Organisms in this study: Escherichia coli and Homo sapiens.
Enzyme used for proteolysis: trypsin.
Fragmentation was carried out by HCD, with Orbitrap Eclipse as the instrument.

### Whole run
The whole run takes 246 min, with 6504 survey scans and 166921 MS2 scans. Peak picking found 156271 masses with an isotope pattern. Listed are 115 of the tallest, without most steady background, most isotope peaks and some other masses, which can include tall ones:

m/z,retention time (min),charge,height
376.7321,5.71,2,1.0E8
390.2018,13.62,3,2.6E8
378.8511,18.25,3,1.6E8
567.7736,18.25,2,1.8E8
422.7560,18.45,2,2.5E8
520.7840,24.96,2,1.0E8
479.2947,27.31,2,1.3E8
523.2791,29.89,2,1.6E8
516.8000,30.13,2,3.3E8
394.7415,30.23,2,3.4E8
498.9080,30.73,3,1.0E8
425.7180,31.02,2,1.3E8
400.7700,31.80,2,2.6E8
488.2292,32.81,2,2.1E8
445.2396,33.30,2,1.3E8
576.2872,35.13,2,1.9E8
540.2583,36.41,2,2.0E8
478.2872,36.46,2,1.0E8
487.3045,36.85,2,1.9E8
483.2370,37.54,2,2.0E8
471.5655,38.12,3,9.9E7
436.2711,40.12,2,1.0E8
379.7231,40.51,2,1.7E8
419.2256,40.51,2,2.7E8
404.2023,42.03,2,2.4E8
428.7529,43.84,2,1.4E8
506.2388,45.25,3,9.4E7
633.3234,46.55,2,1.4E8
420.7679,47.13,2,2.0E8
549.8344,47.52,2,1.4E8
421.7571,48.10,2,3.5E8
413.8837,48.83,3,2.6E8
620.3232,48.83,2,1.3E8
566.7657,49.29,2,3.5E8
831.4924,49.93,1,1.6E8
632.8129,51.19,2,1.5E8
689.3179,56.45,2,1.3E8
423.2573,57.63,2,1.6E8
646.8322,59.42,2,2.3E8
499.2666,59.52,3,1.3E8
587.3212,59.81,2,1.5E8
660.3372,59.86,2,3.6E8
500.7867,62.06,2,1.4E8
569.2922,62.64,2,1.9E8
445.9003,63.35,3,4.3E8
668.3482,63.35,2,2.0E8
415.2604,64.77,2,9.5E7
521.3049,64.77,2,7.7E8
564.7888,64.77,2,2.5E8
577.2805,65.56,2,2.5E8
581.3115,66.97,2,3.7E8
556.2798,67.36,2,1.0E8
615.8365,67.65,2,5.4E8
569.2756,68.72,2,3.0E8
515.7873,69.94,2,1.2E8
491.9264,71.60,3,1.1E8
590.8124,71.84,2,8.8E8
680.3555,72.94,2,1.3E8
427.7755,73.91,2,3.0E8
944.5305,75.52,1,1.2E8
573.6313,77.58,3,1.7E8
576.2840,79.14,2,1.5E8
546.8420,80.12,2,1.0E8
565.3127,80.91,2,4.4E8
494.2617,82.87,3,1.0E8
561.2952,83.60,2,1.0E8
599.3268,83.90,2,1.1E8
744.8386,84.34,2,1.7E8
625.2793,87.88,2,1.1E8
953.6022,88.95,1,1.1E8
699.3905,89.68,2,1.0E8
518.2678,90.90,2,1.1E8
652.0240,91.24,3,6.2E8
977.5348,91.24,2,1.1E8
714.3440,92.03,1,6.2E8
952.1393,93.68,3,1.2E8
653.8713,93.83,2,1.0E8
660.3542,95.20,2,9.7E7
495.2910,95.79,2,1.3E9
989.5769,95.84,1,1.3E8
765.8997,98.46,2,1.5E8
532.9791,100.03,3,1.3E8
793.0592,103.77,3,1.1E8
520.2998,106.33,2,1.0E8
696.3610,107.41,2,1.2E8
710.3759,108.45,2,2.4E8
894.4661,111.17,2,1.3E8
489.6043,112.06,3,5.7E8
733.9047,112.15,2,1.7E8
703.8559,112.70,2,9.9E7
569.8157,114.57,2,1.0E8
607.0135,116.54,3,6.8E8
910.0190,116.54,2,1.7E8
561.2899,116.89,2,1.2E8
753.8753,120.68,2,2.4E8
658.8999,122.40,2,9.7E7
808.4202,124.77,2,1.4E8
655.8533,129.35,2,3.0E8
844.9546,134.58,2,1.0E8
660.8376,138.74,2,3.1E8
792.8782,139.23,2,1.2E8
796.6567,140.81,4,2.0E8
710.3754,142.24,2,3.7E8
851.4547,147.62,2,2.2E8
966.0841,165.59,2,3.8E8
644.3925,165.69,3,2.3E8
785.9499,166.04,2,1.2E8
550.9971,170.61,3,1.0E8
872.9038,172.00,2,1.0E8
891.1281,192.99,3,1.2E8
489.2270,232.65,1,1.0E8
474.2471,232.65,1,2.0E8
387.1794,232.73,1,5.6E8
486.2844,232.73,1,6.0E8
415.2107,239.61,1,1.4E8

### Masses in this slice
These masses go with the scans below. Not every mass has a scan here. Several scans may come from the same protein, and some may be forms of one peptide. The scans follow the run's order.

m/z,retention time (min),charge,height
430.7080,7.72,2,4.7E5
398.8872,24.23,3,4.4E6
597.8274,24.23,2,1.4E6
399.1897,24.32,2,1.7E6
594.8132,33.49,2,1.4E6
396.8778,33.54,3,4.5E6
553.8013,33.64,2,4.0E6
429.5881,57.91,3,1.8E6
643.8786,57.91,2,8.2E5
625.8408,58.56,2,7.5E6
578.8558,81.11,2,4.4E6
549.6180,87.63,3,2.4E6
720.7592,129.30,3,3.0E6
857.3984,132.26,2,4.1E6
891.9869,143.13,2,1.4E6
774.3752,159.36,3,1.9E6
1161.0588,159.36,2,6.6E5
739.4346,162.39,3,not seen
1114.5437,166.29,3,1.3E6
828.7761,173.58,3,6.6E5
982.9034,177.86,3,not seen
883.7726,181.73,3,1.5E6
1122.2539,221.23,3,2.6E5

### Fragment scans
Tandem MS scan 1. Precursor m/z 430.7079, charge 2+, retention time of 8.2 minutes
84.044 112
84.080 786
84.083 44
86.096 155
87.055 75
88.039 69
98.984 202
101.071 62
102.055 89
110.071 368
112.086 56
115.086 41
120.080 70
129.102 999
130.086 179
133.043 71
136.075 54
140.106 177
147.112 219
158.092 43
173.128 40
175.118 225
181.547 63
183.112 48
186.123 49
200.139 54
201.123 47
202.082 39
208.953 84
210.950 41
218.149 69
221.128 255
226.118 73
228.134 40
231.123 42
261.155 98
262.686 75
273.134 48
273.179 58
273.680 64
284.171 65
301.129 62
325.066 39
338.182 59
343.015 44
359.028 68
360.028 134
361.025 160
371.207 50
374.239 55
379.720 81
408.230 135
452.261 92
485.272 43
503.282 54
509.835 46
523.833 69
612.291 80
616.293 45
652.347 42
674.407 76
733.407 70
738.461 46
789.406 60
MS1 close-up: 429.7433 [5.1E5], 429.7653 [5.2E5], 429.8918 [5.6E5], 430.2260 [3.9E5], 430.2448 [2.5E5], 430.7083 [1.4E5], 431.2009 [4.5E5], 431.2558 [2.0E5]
Suggested sequence: TFC[Carbamidomethyl]PAHK
Probability: 0.95
Protein: Fatty acid synthase (FASN, P49327)
Annotated peaks:
m/z 147.112: y1
m/z 284.171: y2
m/z 452.261: y4
m/z 612.291: y5
m/z 129.102: y1-H2O
m/z 130.086: y1-NH3
m/z 338.182: y3-NH3
m/z 221.128: a2
m/z 84.080: imm K-NH3
m/z 110.071: imm H
m/z 120.080: imm F
m/z 133.043: imm C(cam)

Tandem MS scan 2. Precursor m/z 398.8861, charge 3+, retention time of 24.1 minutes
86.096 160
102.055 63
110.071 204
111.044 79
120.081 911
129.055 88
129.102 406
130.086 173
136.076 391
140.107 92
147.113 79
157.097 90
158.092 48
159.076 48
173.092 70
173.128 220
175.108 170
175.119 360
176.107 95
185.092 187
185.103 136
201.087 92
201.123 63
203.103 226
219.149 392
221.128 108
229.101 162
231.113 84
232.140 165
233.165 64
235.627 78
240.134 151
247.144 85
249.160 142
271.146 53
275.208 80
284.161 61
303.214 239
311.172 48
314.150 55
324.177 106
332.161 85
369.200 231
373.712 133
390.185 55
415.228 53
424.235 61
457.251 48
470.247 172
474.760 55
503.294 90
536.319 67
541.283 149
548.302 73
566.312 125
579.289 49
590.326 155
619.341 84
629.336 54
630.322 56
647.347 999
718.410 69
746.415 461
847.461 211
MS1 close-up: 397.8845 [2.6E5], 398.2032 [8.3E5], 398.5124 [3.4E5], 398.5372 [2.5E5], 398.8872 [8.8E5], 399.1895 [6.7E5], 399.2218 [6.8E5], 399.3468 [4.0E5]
Suggested sequence: VFTTVGSAEKR
Probability: 0.99
Protein: Fatty acid synthase (FASN, P49327)
Annotated peaks:
m/z 175.119: y1
m/z 303.214: y2
m/z 503.294: y4
m/z 590.326: y5
m/z 647.347: y6
m/z 324.177: y6(2+)
m/z 746.415: y7
m/z 373.712: y7(2+)
m/z 847.461: y8
m/z 424.235: y8(2+)
m/z 474.760: y9(2+)
m/z 247.144: b2
m/z 548.302: b5
m/z 158.092: y1-NH3
m/z 415.228: y3-NH3
m/z 629.336: y6-H2O
m/z 630.322: y6-NH3
m/z 219.149: a2
m/z 129.102: VG-CO internal
m/z 157.097: VG internal
m/z 159.076: SA internal
m/z 173.092: AE-CO internal
m/z 173.128: TV-CO internal
m/z 175.108: TT-CO internal
m/z 185.092: TT-H2O internal
m/z 201.087: AE internal
m/z 201.123: TV internal
m/z 203.103: TT internal
m/z 102.055: imm E
m/z 120.081: imm F

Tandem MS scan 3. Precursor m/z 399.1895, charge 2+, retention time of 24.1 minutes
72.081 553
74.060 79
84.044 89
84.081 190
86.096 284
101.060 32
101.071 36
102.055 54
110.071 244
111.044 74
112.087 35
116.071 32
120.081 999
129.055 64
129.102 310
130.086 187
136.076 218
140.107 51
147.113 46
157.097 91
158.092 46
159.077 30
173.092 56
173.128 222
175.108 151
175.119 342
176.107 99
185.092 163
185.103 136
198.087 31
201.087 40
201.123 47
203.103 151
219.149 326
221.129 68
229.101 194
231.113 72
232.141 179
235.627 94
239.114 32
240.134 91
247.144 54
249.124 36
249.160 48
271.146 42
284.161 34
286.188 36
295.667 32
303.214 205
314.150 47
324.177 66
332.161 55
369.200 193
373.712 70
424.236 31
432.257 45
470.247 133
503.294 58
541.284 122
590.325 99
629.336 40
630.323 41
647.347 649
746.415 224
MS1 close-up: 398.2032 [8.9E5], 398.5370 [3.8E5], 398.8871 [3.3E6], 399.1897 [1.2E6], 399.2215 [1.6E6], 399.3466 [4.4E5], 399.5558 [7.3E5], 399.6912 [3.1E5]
Suggested sequence: C[Pyro-carbamidomethyl]LATHGR
Probability: 0.75
Close rivals: something else, probability 0.25
Protein: Fatty acid synthase (FASN, P49327), if the peptide is right
Annotated peaks:
m/z 175.119: y1
m/z 232.141: y2
m/z 369.200: y3
m/z 470.247: y4
m/z 235.627: y4(2+)
m/z 541.284: y5
m/z 271.146: y5(2+)
m/z 158.092: y1-NH3
m/z 229.101: a2
m/z 74.060: imm T
m/z 86.096: imm L/I
m/z 110.071: imm H
m/z 112.087: imm R-NH3

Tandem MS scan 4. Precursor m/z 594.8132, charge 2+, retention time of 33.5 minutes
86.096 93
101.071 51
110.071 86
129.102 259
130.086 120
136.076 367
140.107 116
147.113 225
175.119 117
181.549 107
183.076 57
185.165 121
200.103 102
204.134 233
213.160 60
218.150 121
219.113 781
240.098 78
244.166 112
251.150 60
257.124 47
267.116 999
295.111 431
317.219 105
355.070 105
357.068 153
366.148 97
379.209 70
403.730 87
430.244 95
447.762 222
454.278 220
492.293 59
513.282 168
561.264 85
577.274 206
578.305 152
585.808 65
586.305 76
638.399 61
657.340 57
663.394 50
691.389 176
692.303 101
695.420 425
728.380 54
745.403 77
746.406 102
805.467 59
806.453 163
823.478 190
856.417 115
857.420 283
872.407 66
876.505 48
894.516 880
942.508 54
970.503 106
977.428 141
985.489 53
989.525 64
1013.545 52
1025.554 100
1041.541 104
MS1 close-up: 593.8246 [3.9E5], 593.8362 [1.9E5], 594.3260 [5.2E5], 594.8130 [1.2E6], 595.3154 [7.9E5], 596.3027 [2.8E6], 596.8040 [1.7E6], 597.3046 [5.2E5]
Suggested sequence: YMAQGK[Propionyl]HIGK
Probability: 0.90
Protein: Fatty acid synthase (FASN, P49327)
Annotated peaks:
m/z 147.113: y1
m/z 204.134: y2
m/z 317.219: y3
m/z 454.278: y4
m/z 638.399: y5
m/z 695.420: y6
m/z 823.478: y7
m/z 894.516: y8
m/z 447.762: y8(2+)
m/z 1025.554: y9
m/z 513.282: y9(2+)
m/z 295.111: b2
m/z 366.148: b3
m/z 872.407: b7
m/z 985.489: b8
m/z 129.102: y1-H2O
m/z 130.086: y1-NH3
m/z 806.453: y7-NH3
m/z 403.730: y7-NH3(2+)
m/z 267.116: a2
m/z 585.808: precursor-H2O(2+)
m/z 586.305: precursor-NH3(2+)
m/z 200.103: AQ internal
m/z 251.150: HI internal
m/z 257.124: AQG internal
m/z 379.209: GK[Propionyl]H internal
m/z 492.293: GK[Propionyl]HI internal
m/z 86.096: imm L/I
m/z 101.071: imm Q
m/z 110.071: imm H
m/z 136.076: imm Y

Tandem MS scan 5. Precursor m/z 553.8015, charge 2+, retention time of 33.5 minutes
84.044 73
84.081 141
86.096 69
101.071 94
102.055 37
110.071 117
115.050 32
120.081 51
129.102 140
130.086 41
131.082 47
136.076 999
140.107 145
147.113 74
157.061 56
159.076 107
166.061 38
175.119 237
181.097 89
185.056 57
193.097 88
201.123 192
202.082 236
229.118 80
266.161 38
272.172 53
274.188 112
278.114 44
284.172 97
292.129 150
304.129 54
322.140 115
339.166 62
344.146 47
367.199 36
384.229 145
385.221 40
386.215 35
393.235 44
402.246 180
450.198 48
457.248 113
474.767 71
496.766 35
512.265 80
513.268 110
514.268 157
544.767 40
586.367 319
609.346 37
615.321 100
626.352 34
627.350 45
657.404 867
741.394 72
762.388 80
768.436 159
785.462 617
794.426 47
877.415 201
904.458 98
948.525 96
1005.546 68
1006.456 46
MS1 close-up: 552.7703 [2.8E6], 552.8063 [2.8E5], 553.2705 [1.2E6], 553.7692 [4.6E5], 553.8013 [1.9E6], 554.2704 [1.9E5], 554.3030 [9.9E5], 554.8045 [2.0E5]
Suggested sequence: TGYQAK[Propionyl]QVR
Probability: 0.90
Protein: Fatty acid synthase (FASN, P49327)
Annotated peaks:
m/z 175.119: y1
m/z 274.188: y2
m/z 402.246: y3
m/z 586.367: y4
m/z 657.404: y5
m/z 785.462: y6
m/z 393.235: y6(2+)
m/z 948.525: y7
m/z 474.767: y7(2+)
m/z 1005.546: y8
m/z 159.076: b2
m/z 322.140: b3
m/z 450.198: b4
m/z 385.221: y3-NH3
m/z 768.436: y6-NH3
m/z 304.129: b3-H2O
m/z 131.082: a2
m/z 292.129: YQ internal
m/z 84.044: imm Q-NH3
m/z 101.071: imm Q
m/z 136.076: imm Y

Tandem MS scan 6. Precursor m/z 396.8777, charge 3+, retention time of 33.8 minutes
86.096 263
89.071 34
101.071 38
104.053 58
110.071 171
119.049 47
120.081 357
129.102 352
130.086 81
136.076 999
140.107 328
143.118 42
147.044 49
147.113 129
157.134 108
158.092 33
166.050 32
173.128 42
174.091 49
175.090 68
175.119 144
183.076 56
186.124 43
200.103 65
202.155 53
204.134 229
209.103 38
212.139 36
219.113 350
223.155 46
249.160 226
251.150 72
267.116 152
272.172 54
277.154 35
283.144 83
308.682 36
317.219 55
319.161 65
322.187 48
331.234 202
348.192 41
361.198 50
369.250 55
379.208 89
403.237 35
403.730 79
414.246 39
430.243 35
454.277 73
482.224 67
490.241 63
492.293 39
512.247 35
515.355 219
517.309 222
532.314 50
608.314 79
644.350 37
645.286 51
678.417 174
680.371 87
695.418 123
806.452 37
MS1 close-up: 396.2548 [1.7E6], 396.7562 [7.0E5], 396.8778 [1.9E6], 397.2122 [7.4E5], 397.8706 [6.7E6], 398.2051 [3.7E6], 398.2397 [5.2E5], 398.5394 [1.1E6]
Same neutral mass as scan 4, at another charge and at about the same time. Recurring here: that scan's y1, y2, y3, y4 and y6.
Suggested sequence: YMAQGK[Propionyl]HIGK
Probability: 0.75
Close rivals: something else, probability 0.25
Protein: Fatty acid synthase (FASN, P49327), if the peptide is right
Annotated peaks:
m/z 147.113: y1
m/z 204.134: y2
m/z 317.219: y3
m/z 454.277: y4
m/z 695.418: y6
m/z 129.102: y1-H2O
m/z 130.086: y1-NH3
m/z 186.124: y2-H2O
m/z 806.452: y7-NH3
m/z 403.730: y7-NH3(2+)
m/z 267.116: a2
m/z 379.208: GK[Propionyl]H internal
m/z 492.293: GK[Propionyl]HI internal
m/z 86.096: imm L/I
m/z 101.071: imm Q
m/z 104.053: imm M
m/z 110.071: imm H
m/z 136.076: imm Y

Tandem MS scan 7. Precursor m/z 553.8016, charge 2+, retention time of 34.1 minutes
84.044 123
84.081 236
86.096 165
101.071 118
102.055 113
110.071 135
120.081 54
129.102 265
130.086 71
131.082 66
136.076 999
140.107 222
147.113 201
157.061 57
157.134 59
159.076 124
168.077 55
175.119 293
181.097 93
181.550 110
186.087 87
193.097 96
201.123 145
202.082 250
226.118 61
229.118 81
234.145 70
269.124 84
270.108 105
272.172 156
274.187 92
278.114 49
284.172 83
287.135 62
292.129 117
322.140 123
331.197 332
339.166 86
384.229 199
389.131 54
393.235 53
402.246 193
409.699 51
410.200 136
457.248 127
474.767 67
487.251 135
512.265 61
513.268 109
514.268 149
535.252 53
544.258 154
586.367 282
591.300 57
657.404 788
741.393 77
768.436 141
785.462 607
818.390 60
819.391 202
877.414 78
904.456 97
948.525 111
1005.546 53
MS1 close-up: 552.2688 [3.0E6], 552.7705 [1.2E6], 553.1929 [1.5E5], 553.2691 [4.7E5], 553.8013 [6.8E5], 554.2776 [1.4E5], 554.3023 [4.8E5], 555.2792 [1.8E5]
The same precursor as scan 5. The peaks in common include scan 5's y3, y4, y5, y6, y6(2+), y7, y7(2+) and y8.
Suggested sequence: TGYQAK[Propionyl]QVR
Probability: 0.90
Protein: Fatty acid synthase (FASN, P49327)
Annotated peaks:
m/z 175.119: y1
m/z 274.187: y2
m/z 402.246: y3
m/z 586.367: y4
m/z 657.404: y5
m/z 785.462: y6
m/z 393.235: y6(2+)
m/z 948.525: y7
m/z 474.767: y7(2+)
m/z 1005.546: y8
m/z 159.076: b2
m/z 322.140: b3
m/z 768.436: y6-NH3
m/z 131.082: a2
m/z 292.129: YQ internal
m/z 84.044: imm Q-NH3
m/z 101.071: imm Q
m/z 136.076: imm Y

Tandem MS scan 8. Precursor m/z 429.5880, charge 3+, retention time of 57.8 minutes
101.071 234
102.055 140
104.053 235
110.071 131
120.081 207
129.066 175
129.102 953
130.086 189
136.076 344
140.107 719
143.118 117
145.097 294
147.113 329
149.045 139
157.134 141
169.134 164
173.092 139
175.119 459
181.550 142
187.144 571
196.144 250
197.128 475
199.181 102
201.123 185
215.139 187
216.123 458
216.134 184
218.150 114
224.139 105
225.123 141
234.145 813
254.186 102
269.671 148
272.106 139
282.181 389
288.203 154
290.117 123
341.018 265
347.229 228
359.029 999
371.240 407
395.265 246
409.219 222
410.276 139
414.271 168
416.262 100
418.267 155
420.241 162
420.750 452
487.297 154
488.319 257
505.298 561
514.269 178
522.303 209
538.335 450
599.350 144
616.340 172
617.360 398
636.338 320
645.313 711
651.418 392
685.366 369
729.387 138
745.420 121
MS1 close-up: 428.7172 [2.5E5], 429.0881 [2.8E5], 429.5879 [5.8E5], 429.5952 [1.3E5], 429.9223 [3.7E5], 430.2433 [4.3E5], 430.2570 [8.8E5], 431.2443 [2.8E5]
Suggested sequence: GAKPK[Propionyl]LMSAISK
Probability: 0.90
Protein: Fatty acid synthase (FASN, P49327)
Annotated peaks:
m/z 147.113: y1
m/z 234.145: y2
m/z 347.229: y3
m/z 418.267: y4
m/z 505.298: y5
m/z 636.338: y6
m/z 129.066: b2
m/z 538.335: b5
m/z 269.671: b5(2+)
m/z 651.418: b6
m/z 129.102: y1-H2O
m/z 130.086: y1-NH3
m/z 216.134: y2-H2O
m/z 201.123: y4-NH3(2+)
m/z 120.081: b3-H2O(2+)
m/z 101.071: a2
m/z 272.106: MSA-H2O internal
m/z 290.117: MSA internal
m/z 395.265: PK[Propionyl]L internal
m/z 410.276: KPK[Propionyl] internal
m/z 104.053: imm M

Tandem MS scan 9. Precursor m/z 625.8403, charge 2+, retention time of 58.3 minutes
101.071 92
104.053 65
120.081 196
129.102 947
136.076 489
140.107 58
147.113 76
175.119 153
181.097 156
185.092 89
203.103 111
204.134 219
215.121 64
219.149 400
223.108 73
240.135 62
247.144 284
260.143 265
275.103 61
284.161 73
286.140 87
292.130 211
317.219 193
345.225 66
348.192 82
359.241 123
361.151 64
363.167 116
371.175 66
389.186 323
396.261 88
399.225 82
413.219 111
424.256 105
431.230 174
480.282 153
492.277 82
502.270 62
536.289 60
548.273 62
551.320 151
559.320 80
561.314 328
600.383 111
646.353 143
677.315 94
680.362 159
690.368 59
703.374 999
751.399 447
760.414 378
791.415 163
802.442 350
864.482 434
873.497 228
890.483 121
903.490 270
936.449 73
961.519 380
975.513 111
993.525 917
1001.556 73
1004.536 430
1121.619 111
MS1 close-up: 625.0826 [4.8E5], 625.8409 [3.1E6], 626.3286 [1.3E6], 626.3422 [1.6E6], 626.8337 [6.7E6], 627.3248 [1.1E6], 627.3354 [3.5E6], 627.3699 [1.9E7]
Compared with scan 2, the neutral mass is about 56.03 Da heavier. Shared peaks include scan 2's b2 and y1. Shifted by that mass: that scan's y2 to 359.241, y4 to 559.320, y5 to 646.353, y6 to 703.374, y7 to 802.442.
Suggested sequence: VFTTVGSAEK[Propionyl]R
Probability: 0.90
Protein: Fatty acid synthase (FASN, P49327)
Annotated peaks:
m/z 175.119: y1
m/z 359.241: y2
m/z 559.320: y4
m/z 646.353: y5
m/z 703.374: y6
m/z 802.442: y7
m/z 903.490: y8
m/z 1004.536: y9
m/z 247.144: b2
m/z 348.192: b3
m/z 431.230: b4-H2O
m/z 219.149: a2
m/z 120.081: imm F

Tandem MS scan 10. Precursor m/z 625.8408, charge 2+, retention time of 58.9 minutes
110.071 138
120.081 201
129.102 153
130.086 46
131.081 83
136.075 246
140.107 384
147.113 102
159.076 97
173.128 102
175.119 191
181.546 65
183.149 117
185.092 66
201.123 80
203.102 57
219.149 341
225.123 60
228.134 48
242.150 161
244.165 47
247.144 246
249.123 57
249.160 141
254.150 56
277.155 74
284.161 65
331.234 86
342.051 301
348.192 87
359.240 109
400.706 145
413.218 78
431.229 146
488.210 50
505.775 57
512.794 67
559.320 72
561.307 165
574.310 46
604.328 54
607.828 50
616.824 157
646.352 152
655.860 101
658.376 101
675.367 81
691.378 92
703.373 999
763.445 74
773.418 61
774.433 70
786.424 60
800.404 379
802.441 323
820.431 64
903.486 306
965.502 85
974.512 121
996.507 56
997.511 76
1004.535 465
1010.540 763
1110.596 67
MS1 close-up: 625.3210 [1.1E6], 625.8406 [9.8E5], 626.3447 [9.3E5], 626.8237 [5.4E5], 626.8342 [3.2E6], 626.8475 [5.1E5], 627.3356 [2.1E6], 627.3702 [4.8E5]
The same precursor as scan 9. Shared peaks include scan 9's y1, y2, y4, y5, y6, y7, y8 and y9.
Suggested sequence: VFTTVGSAEK[Propionyl]R
Probability: 0.90
Protein: Fatty acid synthase (FASN, P49327)
Annotated peaks:
m/z 175.119: y1
m/z 359.240: y2
m/z 559.320: y4
m/z 646.352: y5
m/z 703.373: y6
m/z 802.441: y7
m/z 903.486: y8
m/z 1004.535: y9
m/z 247.144: b2
m/z 348.192: b3
m/z 431.229: b4-H2O
m/z 219.149: a2
m/z 120.081: imm F

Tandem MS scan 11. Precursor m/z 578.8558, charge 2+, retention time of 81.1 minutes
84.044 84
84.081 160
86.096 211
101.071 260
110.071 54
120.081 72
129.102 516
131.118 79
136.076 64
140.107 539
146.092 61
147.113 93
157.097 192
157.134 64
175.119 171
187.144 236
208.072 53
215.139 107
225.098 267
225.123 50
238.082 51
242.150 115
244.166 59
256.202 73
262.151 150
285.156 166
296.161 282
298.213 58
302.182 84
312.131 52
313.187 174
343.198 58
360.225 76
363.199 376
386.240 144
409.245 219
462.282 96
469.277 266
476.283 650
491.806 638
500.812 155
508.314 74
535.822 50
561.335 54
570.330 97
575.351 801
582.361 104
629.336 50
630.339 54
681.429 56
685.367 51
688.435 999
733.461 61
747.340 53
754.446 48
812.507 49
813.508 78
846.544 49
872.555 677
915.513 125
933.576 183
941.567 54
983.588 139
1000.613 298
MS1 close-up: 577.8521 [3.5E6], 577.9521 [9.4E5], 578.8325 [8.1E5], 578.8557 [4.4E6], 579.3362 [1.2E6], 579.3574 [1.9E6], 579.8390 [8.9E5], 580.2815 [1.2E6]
Suggested sequence: GVQK[Propionyl]LVLTSR
Probability: 0.90
Protein: Fatty acid synthase (FASN, P49327)
Annotated peaks:
m/z 175.119: y1
m/z 262.151: y2
m/z 363.199: y3
m/z 476.283: y4
m/z 575.351: y5
m/z 688.435: y6
m/z 872.555: y7
m/z 1000.613: y8
m/z 500.812: y8(2+)
m/z 157.097: b2
m/z 285.156: b3
m/z 469.277: b4
m/z 582.361: b5
m/z 681.429: b6
m/z 983.588: y8-NH3
m/z 129.102: a2
m/z 187.144: LT-CO internal
m/z 215.139: LT internal
m/z 298.213: K[Propionyl]L internal
m/z 313.187: QK[Propionyl] internal
m/z 84.044: imm Q-NH3
m/z 86.096: imm L/I
m/z 101.071: imm Q

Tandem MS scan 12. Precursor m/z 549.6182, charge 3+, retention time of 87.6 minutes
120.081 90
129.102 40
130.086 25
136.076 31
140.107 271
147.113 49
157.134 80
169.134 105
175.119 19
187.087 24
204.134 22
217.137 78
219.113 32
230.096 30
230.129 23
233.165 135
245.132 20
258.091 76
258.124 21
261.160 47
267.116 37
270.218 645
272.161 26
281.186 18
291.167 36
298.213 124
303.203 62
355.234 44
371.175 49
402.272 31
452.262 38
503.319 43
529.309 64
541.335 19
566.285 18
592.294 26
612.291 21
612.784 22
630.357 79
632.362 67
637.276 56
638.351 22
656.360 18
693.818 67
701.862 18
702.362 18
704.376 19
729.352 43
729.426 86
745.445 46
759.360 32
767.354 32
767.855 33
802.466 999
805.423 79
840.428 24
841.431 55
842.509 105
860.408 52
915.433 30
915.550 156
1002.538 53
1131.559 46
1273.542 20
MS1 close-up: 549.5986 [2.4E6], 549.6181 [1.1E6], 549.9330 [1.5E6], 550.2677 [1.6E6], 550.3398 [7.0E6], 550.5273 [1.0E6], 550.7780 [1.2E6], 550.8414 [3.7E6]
Suggested sequence: LMSAISK[Propionyl]TFC[Carbamidomethyl]PAHK
Probability: 0.40
Close rivals: something else, probability 0.60
Protein: Fatty acid synthase (FASN, P49327), if the peptide is right
Annotated peaks:
m/z 147.113: y1
m/z 452.262: y4
m/z 612.291: y5
m/z 759.360: y6
m/z 860.408: y7
m/z 1131.559: y9
m/z 566.285: y9(2+)
m/z 701.862: y12(2+)
m/z 245.132: b2
m/z 129.102: y1-H2O
m/z 130.086: y1-NH3
m/z 217.137: a2
m/z 120.081: imm F
m/z 702.362: y12(2+) iso1

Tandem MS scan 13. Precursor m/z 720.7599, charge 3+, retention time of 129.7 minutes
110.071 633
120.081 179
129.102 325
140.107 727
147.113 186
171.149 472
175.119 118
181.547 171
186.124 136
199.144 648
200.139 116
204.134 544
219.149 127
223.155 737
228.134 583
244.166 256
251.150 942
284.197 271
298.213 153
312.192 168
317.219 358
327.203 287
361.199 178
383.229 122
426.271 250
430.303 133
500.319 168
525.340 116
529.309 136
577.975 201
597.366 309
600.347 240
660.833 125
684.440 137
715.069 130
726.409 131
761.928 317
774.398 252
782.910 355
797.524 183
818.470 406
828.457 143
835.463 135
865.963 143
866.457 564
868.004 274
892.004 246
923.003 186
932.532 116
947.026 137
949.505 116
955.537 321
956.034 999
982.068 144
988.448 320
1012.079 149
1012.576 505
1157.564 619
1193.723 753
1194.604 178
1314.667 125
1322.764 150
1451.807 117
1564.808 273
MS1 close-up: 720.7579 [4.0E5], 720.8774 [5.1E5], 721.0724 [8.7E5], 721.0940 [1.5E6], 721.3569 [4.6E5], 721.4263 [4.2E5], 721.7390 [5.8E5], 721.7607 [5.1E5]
Suggested sequence: VVVQVLAEEPEAVLK[Propionyl]GAKPK
Probability: 0.85
Close rivals: something else, probability 0.15
Protein: Fatty acid synthase (FASN, P49327)
Annotated peaks:
m/z 147.113: y1
m/z 244.166: y2
m/z 500.319: y5
m/z 684.440: y6
m/z 797.524: y7
m/z 1193.723: y11
m/z 597.366: y11(2+)
m/z 1322.764: y12
m/z 1451.807: y13
m/z 726.409: y13(2+)
m/z 761.928: y14(2+)
m/z 818.470: y15(2+)
m/z 868.004: y16(2+)
m/z 199.144: b2
m/z 298.213: b3
m/z 426.271: b4
m/z 525.340: b5
m/z 129.102: y1-H2O
m/z 171.149: a2
m/z 284.197: VLA internal
m/z 327.203: VVQ internal

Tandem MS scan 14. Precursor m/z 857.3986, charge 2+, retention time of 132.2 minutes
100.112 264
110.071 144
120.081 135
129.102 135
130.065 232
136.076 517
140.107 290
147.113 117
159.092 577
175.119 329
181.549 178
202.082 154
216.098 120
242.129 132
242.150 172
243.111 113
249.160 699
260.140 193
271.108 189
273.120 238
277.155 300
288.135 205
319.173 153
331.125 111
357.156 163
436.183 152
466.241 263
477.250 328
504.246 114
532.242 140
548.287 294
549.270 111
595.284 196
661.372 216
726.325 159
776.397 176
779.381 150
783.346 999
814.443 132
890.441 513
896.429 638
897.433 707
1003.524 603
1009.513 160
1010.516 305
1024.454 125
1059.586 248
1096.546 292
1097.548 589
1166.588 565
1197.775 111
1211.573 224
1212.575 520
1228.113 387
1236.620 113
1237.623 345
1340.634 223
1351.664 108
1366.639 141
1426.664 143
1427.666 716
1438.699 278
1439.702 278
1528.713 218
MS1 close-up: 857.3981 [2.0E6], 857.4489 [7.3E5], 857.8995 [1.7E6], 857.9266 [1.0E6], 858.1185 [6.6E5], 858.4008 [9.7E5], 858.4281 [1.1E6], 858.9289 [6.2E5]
Suggested sequence: WTSQDSLLGMEFSGR
Probability: 0.99
Protein: Fatty acid synthase (FASN, P49327)
Annotated peaks:
m/z 175.119: y1
m/z 319.173: y3
m/z 466.241: y4
m/z 595.284: y5
m/z 726.325: y6
m/z 783.346: y7
m/z 896.429: y8
m/z 1009.513: y9
m/z 1096.546: y10
m/z 1211.573: y11
m/z 1426.664: y13
m/z 288.135: b2
m/z 357.156: b3-H2O
m/z 260.140: a2
m/z 331.125: SQD internal
m/z 120.081: imm F
m/z 159.092: imm W
m/z 897.433: y8 iso1
Further peaks fit a co-eluting peptide: LYSNAYLNDLAGC[Carbamidomethyl]IK, charge 2, m/z 857.93; its peaks: y1 147.113, b2 277.155, y4 477.250, y5 548.287, b5 549.270, y6 661.372, y7 776.397, y8 890.441, y9 1003.524, y10 1166.588, y11 1237.623, y12 1351.664, y13 1438.699

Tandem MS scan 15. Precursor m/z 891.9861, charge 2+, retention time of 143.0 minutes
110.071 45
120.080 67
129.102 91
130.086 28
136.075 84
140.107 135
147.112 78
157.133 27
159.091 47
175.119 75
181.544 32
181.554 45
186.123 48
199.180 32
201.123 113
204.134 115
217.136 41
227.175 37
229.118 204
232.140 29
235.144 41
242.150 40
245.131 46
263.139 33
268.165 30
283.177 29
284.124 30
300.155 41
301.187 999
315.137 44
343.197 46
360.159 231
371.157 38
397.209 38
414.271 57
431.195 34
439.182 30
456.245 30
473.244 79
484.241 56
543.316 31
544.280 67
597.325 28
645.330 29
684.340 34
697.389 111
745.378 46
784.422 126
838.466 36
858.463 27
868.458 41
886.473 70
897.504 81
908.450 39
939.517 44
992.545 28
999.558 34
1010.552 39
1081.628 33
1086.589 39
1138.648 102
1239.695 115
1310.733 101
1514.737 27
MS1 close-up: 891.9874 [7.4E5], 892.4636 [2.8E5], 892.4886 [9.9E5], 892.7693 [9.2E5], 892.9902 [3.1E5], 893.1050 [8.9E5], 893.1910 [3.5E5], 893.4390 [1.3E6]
Suggested sequence: DIMLATGK[Propionyl]LSPDAIPGK
Probability: 0.90
Protein: Fatty acid synthase (FASN, P49327)
Annotated peaks:
m/z 147.112: y1
m/z 204.134: y2
m/z 301.187: y3
m/z 414.271: y4
m/z 697.389: y7
m/z 784.422: y8
m/z 897.504: y9
m/z 1081.628: y10
m/z 1138.648: y11
m/z 1239.695: y12
m/z 1310.733: y13
m/z 229.118: b2
m/z 360.159: b3
m/z 473.244: b4
m/z 544.280: b5
m/z 645.330: b6
m/z 886.473: b8
m/z 999.558: b9
m/z 1086.589: b10
m/z 129.102: y1-H2O
m/z 130.086: y1-NH3
m/z 186.123: y2-H2O
m/z 283.177: y3-H2O
m/z 684.340: b7-H2O
m/z 868.458: b8-H2O
m/z 201.123: a2
m/z 217.136: IM-CO internal
m/z 242.150: GK[Propionyl] internal
m/z 245.131: IM internal
m/z 268.165: IPG internal
m/z 284.124: PDA internal
m/z 300.155: DAI internal
m/z 343.197: TGK[Propionyl] internal
m/z 371.157: SPDA internal
m/z 397.209: PDAI internal

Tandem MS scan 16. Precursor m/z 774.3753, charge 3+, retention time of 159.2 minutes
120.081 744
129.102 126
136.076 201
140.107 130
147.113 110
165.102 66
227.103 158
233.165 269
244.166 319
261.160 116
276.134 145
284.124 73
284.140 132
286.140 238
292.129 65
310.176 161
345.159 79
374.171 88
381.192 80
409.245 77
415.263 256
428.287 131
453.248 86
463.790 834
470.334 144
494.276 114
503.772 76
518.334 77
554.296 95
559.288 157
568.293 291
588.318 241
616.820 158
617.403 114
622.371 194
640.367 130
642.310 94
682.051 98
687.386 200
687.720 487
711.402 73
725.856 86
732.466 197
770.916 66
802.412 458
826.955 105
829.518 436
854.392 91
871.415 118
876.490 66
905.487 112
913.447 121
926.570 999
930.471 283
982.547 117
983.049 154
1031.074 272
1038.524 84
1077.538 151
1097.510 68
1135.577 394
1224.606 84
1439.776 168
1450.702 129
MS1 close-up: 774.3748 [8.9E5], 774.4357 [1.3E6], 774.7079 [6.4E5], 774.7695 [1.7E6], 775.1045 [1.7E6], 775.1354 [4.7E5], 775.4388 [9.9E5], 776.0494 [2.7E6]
Suggested sequence: DGLLENQTPEFFQDVC[Carbamidomethyl]K[Propionyl]PK
Probability: 0.90
Protein: Fatty acid synthase (FASN, P49327)
Annotated peaks:
m/z 147.113: y1
m/z 244.166: y2
m/z 428.287: y3
m/z 588.318: y4
m/z 687.386: y5
m/z 802.412: y6
m/z 930.471: y7
m/z 1077.538: y8
m/z 1224.606: y9
m/z 1450.702: y11
m/z 725.856: y11(2+)
m/z 286.140: b3
m/z 642.310: b6
m/z 871.415: b8
m/z 1097.510: b10
m/z 129.102: y1-H2O
m/z 913.447: y7-NH3
m/z 854.392: b8-NH3
m/z 374.171: PEF internal
m/z 120.081: imm F

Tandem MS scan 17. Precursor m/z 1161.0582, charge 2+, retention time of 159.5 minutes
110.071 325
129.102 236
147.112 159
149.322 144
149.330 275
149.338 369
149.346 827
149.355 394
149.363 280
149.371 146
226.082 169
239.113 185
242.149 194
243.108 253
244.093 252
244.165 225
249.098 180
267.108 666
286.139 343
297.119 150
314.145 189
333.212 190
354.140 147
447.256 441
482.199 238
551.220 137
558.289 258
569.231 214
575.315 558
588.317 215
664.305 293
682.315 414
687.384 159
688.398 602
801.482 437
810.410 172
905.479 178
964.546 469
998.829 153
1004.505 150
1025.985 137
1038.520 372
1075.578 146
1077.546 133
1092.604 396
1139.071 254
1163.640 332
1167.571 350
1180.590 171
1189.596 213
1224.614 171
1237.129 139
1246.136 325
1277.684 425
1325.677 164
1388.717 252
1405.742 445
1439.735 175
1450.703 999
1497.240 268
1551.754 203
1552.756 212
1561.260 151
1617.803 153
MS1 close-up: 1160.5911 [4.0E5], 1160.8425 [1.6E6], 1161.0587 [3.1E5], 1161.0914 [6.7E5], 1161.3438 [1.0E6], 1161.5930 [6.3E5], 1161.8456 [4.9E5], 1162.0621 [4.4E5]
Suggested sequence: DGLLENQTPEFFQDVC[Carbamidomethyl]K[Propionyl]PK
Probability: 0.40
Close rivals: something else, probability 0.60
Protein: Fatty acid synthase (FASN, P49327), if the peptide is right
Annotated peaks:
m/z 147.112: y1
m/z 244.165: y2
m/z 588.317: y4
m/z 687.384: y5
m/z 1077.546: y8
m/z 1224.614: y9
m/z 1450.703: y11
m/z 1551.754: y12
m/z 286.139: b3
m/z 129.102: y1-H2O
m/z 1552.756: y12 iso1

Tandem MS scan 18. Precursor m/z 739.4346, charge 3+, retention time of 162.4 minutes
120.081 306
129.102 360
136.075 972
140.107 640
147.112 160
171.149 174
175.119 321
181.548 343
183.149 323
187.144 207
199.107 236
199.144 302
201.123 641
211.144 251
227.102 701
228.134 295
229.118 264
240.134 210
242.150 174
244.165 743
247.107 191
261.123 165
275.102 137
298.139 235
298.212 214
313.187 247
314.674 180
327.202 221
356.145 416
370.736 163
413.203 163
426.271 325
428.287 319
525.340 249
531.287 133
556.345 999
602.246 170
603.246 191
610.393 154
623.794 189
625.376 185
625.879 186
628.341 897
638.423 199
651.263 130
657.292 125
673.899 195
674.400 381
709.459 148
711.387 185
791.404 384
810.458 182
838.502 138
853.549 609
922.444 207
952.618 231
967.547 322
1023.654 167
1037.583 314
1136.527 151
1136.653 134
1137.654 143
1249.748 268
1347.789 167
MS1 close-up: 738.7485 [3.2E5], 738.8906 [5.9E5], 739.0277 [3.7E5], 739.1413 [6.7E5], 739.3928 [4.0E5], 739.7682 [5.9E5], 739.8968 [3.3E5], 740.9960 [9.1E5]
Against scan 13, this peptide measures about 56.02 Da heavier. Recurring here: that scan's b2, b3, b4, b5, y1 and y2. Shifted by that mass, divided by the ion's charge: that scan's y5 to 556.345, y7 to 853.549, y11 to 1249.748, y11(2+) to 625.376.
Suggested sequence: VVVQVLAEEPEAVLK[Propionyl]GAK[Propionyl]PK
Probability: 0.90
Protein: Fatty acid synthase (FASN, P49327)
Annotated peaks:
m/z 147.112: y1
m/z 244.165: y2
m/z 428.287: y3
m/z 556.345: y5
m/z 370.736: y6(2+)
m/z 853.549: y7
m/z 952.618: y8
m/z 1023.654: y9
m/z 1249.748: y11
m/z 625.376: y11(2+)
m/z 199.144: b2
m/z 298.212: b3
m/z 426.271: b4
m/z 525.340: b5
m/z 638.423: b6
m/z 709.459: b7
m/z 838.502: b8
m/z 967.547: b9
m/z 129.102: y1-H2O
m/z 171.149: a2
m/z 298.139: PEA internal
m/z 313.187: K[Propionyl]GA internal
m/z 327.202: VVQ internal
m/z 356.145: EEP internal
m/z 625.879: y11(2+) iso1

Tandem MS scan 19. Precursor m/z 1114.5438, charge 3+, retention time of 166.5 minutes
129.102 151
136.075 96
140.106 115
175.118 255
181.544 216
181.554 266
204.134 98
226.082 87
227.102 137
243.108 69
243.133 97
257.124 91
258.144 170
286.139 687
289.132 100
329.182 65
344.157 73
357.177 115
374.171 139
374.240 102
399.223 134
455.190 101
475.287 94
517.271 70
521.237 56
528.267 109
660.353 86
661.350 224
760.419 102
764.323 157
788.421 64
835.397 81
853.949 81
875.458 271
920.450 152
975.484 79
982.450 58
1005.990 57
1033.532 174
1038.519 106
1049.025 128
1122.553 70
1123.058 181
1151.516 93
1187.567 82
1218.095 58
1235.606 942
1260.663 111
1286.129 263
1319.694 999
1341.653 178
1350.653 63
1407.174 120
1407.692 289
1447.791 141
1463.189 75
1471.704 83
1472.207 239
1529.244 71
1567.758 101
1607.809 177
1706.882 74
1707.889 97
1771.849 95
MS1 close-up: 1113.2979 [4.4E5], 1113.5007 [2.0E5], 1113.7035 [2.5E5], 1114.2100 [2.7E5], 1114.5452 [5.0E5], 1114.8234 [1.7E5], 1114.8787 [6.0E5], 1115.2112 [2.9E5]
Suggested sequence: DGLLENQTPEFFQDVC[Carbamidomethyl]KPK[Propionyl]YSGTLNLDR isolated at M+1
Probability: 0.90
Protein: Fatty acid synthase (FASN, P49327)
Annotated peaks:
m/z 175.118: y1
m/z 517.271: y4
m/z 788.421: y7
m/z 875.458: y8
m/z 1038.519: y9
m/z 1319.694: y11
m/z 660.353: y11(2+)
m/z 1447.791: y12
m/z 1607.809: y13
m/z 1706.882: y14
m/z 853.949: y14(2+)
m/z 975.484: y16(2+)
m/z 1049.025: y17(2+)
m/z 1122.553: y18(2+)
m/z 1235.606: y20(2+)
m/z 1286.129: y21(2+)
m/z 1407.174: y23(2+)
m/z 1471.704: y24(2+)
m/z 286.139: b3
m/z 399.223: b4
m/z 528.267: b5
m/z 1341.653: y22-NH3(2+)
m/z 1463.189: y24-NH3(2+)
m/z 258.144: a3
m/z 227.102: PE internal
m/z 243.108: NQ internal
m/z 243.133: LE internal
m/z 289.132: C[Carbamidomethyl]K internal
m/z 329.182: TLN internal
m/z 344.157: NQT internal
m/z 357.177: LEN internal
m/z 374.171: PEF internal
m/z 521.237: PEFF internal
m/z 764.323: PEFFQD internal
m/z 136.075: imm Y
m/z 1123.058: y18(2+) iso1
m/z 1472.207: y24(2+) iso1
m/z 1707.889: y14 iso1

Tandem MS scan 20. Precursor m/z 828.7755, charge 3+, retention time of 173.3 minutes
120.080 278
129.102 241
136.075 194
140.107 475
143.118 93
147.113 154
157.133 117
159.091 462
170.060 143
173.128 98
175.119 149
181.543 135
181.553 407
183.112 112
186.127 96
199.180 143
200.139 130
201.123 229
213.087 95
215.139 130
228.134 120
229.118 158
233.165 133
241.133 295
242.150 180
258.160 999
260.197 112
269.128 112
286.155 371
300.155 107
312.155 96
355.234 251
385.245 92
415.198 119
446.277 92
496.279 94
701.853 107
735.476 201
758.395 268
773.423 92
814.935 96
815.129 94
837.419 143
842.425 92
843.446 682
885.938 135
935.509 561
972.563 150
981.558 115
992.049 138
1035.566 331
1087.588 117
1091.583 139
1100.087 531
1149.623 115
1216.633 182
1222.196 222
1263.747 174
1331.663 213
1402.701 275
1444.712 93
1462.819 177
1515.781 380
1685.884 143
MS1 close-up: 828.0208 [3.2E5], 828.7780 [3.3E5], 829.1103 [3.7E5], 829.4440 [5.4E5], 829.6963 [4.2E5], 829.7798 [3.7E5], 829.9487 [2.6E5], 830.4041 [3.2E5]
Suggested sequence: WVESLK[Propionyl]GILADEDSSRPVWLK
Probability: 0.90
Protein: Fatty acid synthase (FASN, P49327)
Annotated peaks:
m/z 147.113: y1
m/z 260.197: y2
m/z 446.277: y3
m/z 972.563: y8
m/z 1087.588: y9
m/z 1216.633: y10
m/z 1331.663: y11
m/z 1402.701: y12
m/z 701.853: y12(2+)
m/z 1515.781: y13
m/z 758.395: y13(2+)
m/z 814.935: y14(2+)
m/z 1685.884: y15
m/z 843.446: y15(2+)
m/z 935.509: y16(2+)
m/z 992.049: y17(2+)
m/z 1035.566: y18(2+)
m/z 1100.087: y19(2+)
m/z 1149.623: y20(2+)
m/z 286.155: b2
m/z 415.198: b3
m/z 129.102: y1-H2O
m/z 1091.583: y19-NH3(2+)
m/z 258.160: a2
m/z 173.128: SL-CO internal
m/z 183.112: SL-H2O internal
m/z 201.123: SL internal
m/z 229.118: VE internal
m/z 242.150: K[Propionyl]G internal
m/z 300.155: LAD internal
m/z 355.234: LK[Propionyl]G internal
m/z 385.245: SLK[Propionyl] internal
m/z 159.091: imm W

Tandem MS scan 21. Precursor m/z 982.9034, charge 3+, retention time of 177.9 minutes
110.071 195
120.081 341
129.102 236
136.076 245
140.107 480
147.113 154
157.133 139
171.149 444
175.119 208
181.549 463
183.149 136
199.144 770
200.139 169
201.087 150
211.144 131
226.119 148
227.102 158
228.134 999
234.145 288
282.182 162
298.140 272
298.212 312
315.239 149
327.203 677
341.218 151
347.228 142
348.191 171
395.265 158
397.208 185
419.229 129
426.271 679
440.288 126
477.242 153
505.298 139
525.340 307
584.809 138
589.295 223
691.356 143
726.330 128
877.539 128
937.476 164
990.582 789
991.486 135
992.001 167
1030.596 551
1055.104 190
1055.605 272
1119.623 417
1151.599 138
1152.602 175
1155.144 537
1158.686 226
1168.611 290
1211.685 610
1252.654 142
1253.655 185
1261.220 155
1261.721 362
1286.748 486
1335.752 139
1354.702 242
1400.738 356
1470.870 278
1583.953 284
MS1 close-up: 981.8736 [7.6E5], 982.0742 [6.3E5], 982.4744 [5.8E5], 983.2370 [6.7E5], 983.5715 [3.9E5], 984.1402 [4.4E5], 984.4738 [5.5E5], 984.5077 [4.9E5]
Against scan 18, the neutral mass is about 730.41 Da heavier. Shared peaks include scan 18's b2, b3, b4, b5 and y1. Shifted by that mass, divided by the ion's charge: scan 18's y3 to 1158.686 (y10 here), y5 to 1286.748 (y12 here), y7 to 1583.953 (y14 here), y11(2+) to 990.582 (y18(2+) here).
Suggested sequence: VVVQVLAEEPEAVLK[Propionyl]GAKPK[Propionyl]LMSAISK
Probability: 0.90
Protein: Fatty acid synthase (FASN, P49327)
Annotated peaks:
m/z 147.113: y1
m/z 234.145: y2
m/z 347.228: y3
m/z 505.298: y5
m/z 1030.596: y9
m/z 1158.686: y10
m/z 1286.748: y12
m/z 1470.870: y13
m/z 1583.953: y14
m/z 877.539: y16(2+)
m/z 990.582: y18(2+)
m/z 1055.104: y19(2+)
m/z 1119.623: y20(2+)
m/z 1155.144: y21(2+)
m/z 1211.685: y22(2+)
m/z 1261.220: y23(2+)
m/z 199.144: b2
m/z 298.212: b3
m/z 426.271: b4
m/z 525.340: b5
m/z 129.102: y1-H2O
m/z 171.149: a2
m/z 200.139: AK internal
m/z 201.087: AE internal
m/z 227.102: EP internal
m/z 228.134: VQ internal
m/z 282.182: PK[Propionyl] internal
m/z 298.140: PEA internal
m/z 327.203: VVQ internal
m/z 341.218: QVL internal
m/z 395.265: PK[Propionyl]L internal
m/z 397.208: PEAV internal
m/z 440.288: VQVL internal
m/z 1055.605: y19(2+) iso1
m/z 1261.721: y23(2+) iso1

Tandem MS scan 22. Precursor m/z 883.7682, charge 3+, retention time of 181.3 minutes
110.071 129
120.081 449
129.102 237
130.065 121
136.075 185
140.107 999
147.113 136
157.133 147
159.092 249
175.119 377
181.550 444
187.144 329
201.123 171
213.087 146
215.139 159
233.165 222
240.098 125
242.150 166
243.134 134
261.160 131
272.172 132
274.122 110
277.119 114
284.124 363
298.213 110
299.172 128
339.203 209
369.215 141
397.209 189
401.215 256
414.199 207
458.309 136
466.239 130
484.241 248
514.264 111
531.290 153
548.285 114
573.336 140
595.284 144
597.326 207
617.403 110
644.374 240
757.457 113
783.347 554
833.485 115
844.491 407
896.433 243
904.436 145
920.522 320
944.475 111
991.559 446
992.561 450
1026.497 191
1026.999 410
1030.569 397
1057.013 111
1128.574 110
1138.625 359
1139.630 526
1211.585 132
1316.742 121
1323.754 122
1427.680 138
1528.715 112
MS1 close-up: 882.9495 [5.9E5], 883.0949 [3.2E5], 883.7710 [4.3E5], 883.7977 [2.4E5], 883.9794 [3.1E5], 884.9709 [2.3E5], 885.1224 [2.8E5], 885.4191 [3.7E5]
Suggested sequence: LSPDAIPGK[Propionyl]WTSQ[Deamidated]DSLLGMEFSGR
Probability: 0.35
Close rivals: something else, probability 0.65
Protein: Fatty acid synthase (FASN, P49327), if the peptide is right
Annotated peaks:
m/z 175.119: y1
m/z 466.239: y4
m/z 595.284: y5
m/z 783.347: y7
m/z 896.433: y8
m/z 1211.585: y11
m/z 1528.715: y14
m/z 1026.999: y18(2+)
m/z 201.123: b2
m/z 484.241: b5
m/z 597.326: b6
m/z 284.124: PDA internal
m/z 339.203: PGK[Propionyl] internal
m/z 397.209: PDAI internal
m/z 120.081: imm F
m/z 159.092: imm W

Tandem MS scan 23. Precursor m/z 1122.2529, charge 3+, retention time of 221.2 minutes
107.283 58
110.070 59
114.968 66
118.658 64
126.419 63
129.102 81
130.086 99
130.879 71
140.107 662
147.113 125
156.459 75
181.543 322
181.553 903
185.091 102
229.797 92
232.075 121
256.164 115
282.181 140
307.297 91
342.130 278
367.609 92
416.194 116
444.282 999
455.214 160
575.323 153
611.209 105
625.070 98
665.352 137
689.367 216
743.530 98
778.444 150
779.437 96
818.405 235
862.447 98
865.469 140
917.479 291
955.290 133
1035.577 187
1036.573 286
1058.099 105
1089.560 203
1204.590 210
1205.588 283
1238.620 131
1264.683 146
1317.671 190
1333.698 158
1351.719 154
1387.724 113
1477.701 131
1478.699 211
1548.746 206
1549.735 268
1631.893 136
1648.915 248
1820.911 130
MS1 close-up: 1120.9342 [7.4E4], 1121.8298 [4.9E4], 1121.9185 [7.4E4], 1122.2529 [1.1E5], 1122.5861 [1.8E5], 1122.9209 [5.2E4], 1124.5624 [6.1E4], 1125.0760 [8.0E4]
Suggested sequence: LPEDPLLSGLLDSPALK[Propionyl]AC[Carbamidomethyl]LDTAVENMPSLK isolated at M+1
Probability: 0.90
Protein: Fatty acid synthase (FASN, P49327)
Annotated peaks:
m/z 147.113: y1
m/z 444.282: y4
m/z 575.323: y5
m/z 689.367: y6
m/z 818.405: y7
m/z 917.479: y8
m/z 1089.560: y10
m/z 1204.590: y11
m/z 1317.671: y12
m/z 1477.701: y13
m/z 1548.746: y14
m/z 455.214: b4
m/z 665.352: b6
m/z 778.444: b7
m/z 865.469: b8
m/z 1035.577: b10
m/z 1631.893: b16
m/z 129.102: y1-H2O
m/z 130.086: y1-NH3
m/z 1264.683: b24-H2O(2+)
m/z 282.181: PAL internal
m/z 342.130: PED internal
m/z 416.194: K[Propionyl]AC[Carbamidomethyl] internal
m/z 1036.573: b10 iso1
m/z 1205.588: y11 iso1
m/z 1478.699: y13 iso1

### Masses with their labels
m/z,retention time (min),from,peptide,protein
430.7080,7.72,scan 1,TFC[Carbamidomethyl]PAHK,FASN
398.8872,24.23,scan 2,VFTTVGSAEKR,FASN
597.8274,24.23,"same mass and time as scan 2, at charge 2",VFTTVGSAEKR,FASN
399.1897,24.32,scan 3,C[Pyro-carbamidomethyl]LATHGR (uncertain),"FASN, if the peptide is right"
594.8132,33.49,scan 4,YMAQGK[Propionyl]HIGK,FASN
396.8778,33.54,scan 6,YMAQGK[Propionyl]HIGK (uncertain),"FASN, if the peptide is right"
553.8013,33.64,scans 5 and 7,TGYQAK[Propionyl]QVR,FASN
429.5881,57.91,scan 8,GAKPK[Propionyl]LMSAISK,FASN
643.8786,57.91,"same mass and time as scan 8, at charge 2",GAKPK[Propionyl]LMSAISK,FASN
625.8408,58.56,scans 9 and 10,VFTTVGSAEK[Propionyl]R,FASN
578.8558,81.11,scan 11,GVQK[Propionyl]LVLTSR,FASN
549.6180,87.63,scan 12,LMSAISK[Propionyl]TFC[Carbamidomethyl]PAHK (only a guess),"FASN, if the peptide is right"
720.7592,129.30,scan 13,VVVQVLAEEPEAVLK[Propionyl]GAKPK,FASN
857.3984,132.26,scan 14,WTSQDSLLGMEFSGR,FASN
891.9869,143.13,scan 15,DIMLATGK[Propionyl]LSPDAIPGK,FASN
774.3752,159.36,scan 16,DGLLENQTPEFFQDVC[Carbamidomethyl]K[Propionyl]PK,FASN
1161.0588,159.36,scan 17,DGLLENQTPEFFQDVC[Carbamidomethyl]K[Propionyl]PK (only a guess),"FASN, if the peptide is right"
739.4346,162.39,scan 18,VVVQVLAEEPEAVLK[Propionyl]GAK[Propionyl]PK,FASN
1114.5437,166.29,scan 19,DGLLENQTPEFFQDVC[Carbamidomethyl]KPK[Propionyl]YSGTLNLDR isolated at M+1,FASN
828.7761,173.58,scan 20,WVESLK[Propionyl]GILADEDSSRPVWLK,FASN
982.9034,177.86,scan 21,VVVQVLAEEPEAVLK[Propionyl]GAKPK[Propionyl]LMSAISK,FASN
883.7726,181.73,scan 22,LSPDAIPGK[Propionyl]WTSQ[Deamidated]DSLLGMEFSGR (only a guess),"FASN, if the peptide is right"
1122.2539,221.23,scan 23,LPEDPLLSGLLDSPALK[Propionyl]AC[Carbamidomethyl]LDTAVENMPSLK isolated at M+1,FASN

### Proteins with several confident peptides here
- Scans 1, 2, 4, 5, 7, 8, 9, 10, 11, 13, 14, 15, 16, 18, 19, 20, 21 and 23: 14 peptides of Fatty acid synthase (FASN, P49327). These scans cover residues 1209-1239, 1424-1444, 1575-1606, 1695-1705, 1842-1885, 1908-1917, 1922-1930 and 1977-2004 of its 2511 residues. Scans 3, 6, 12, 17 and 22 may belong here too.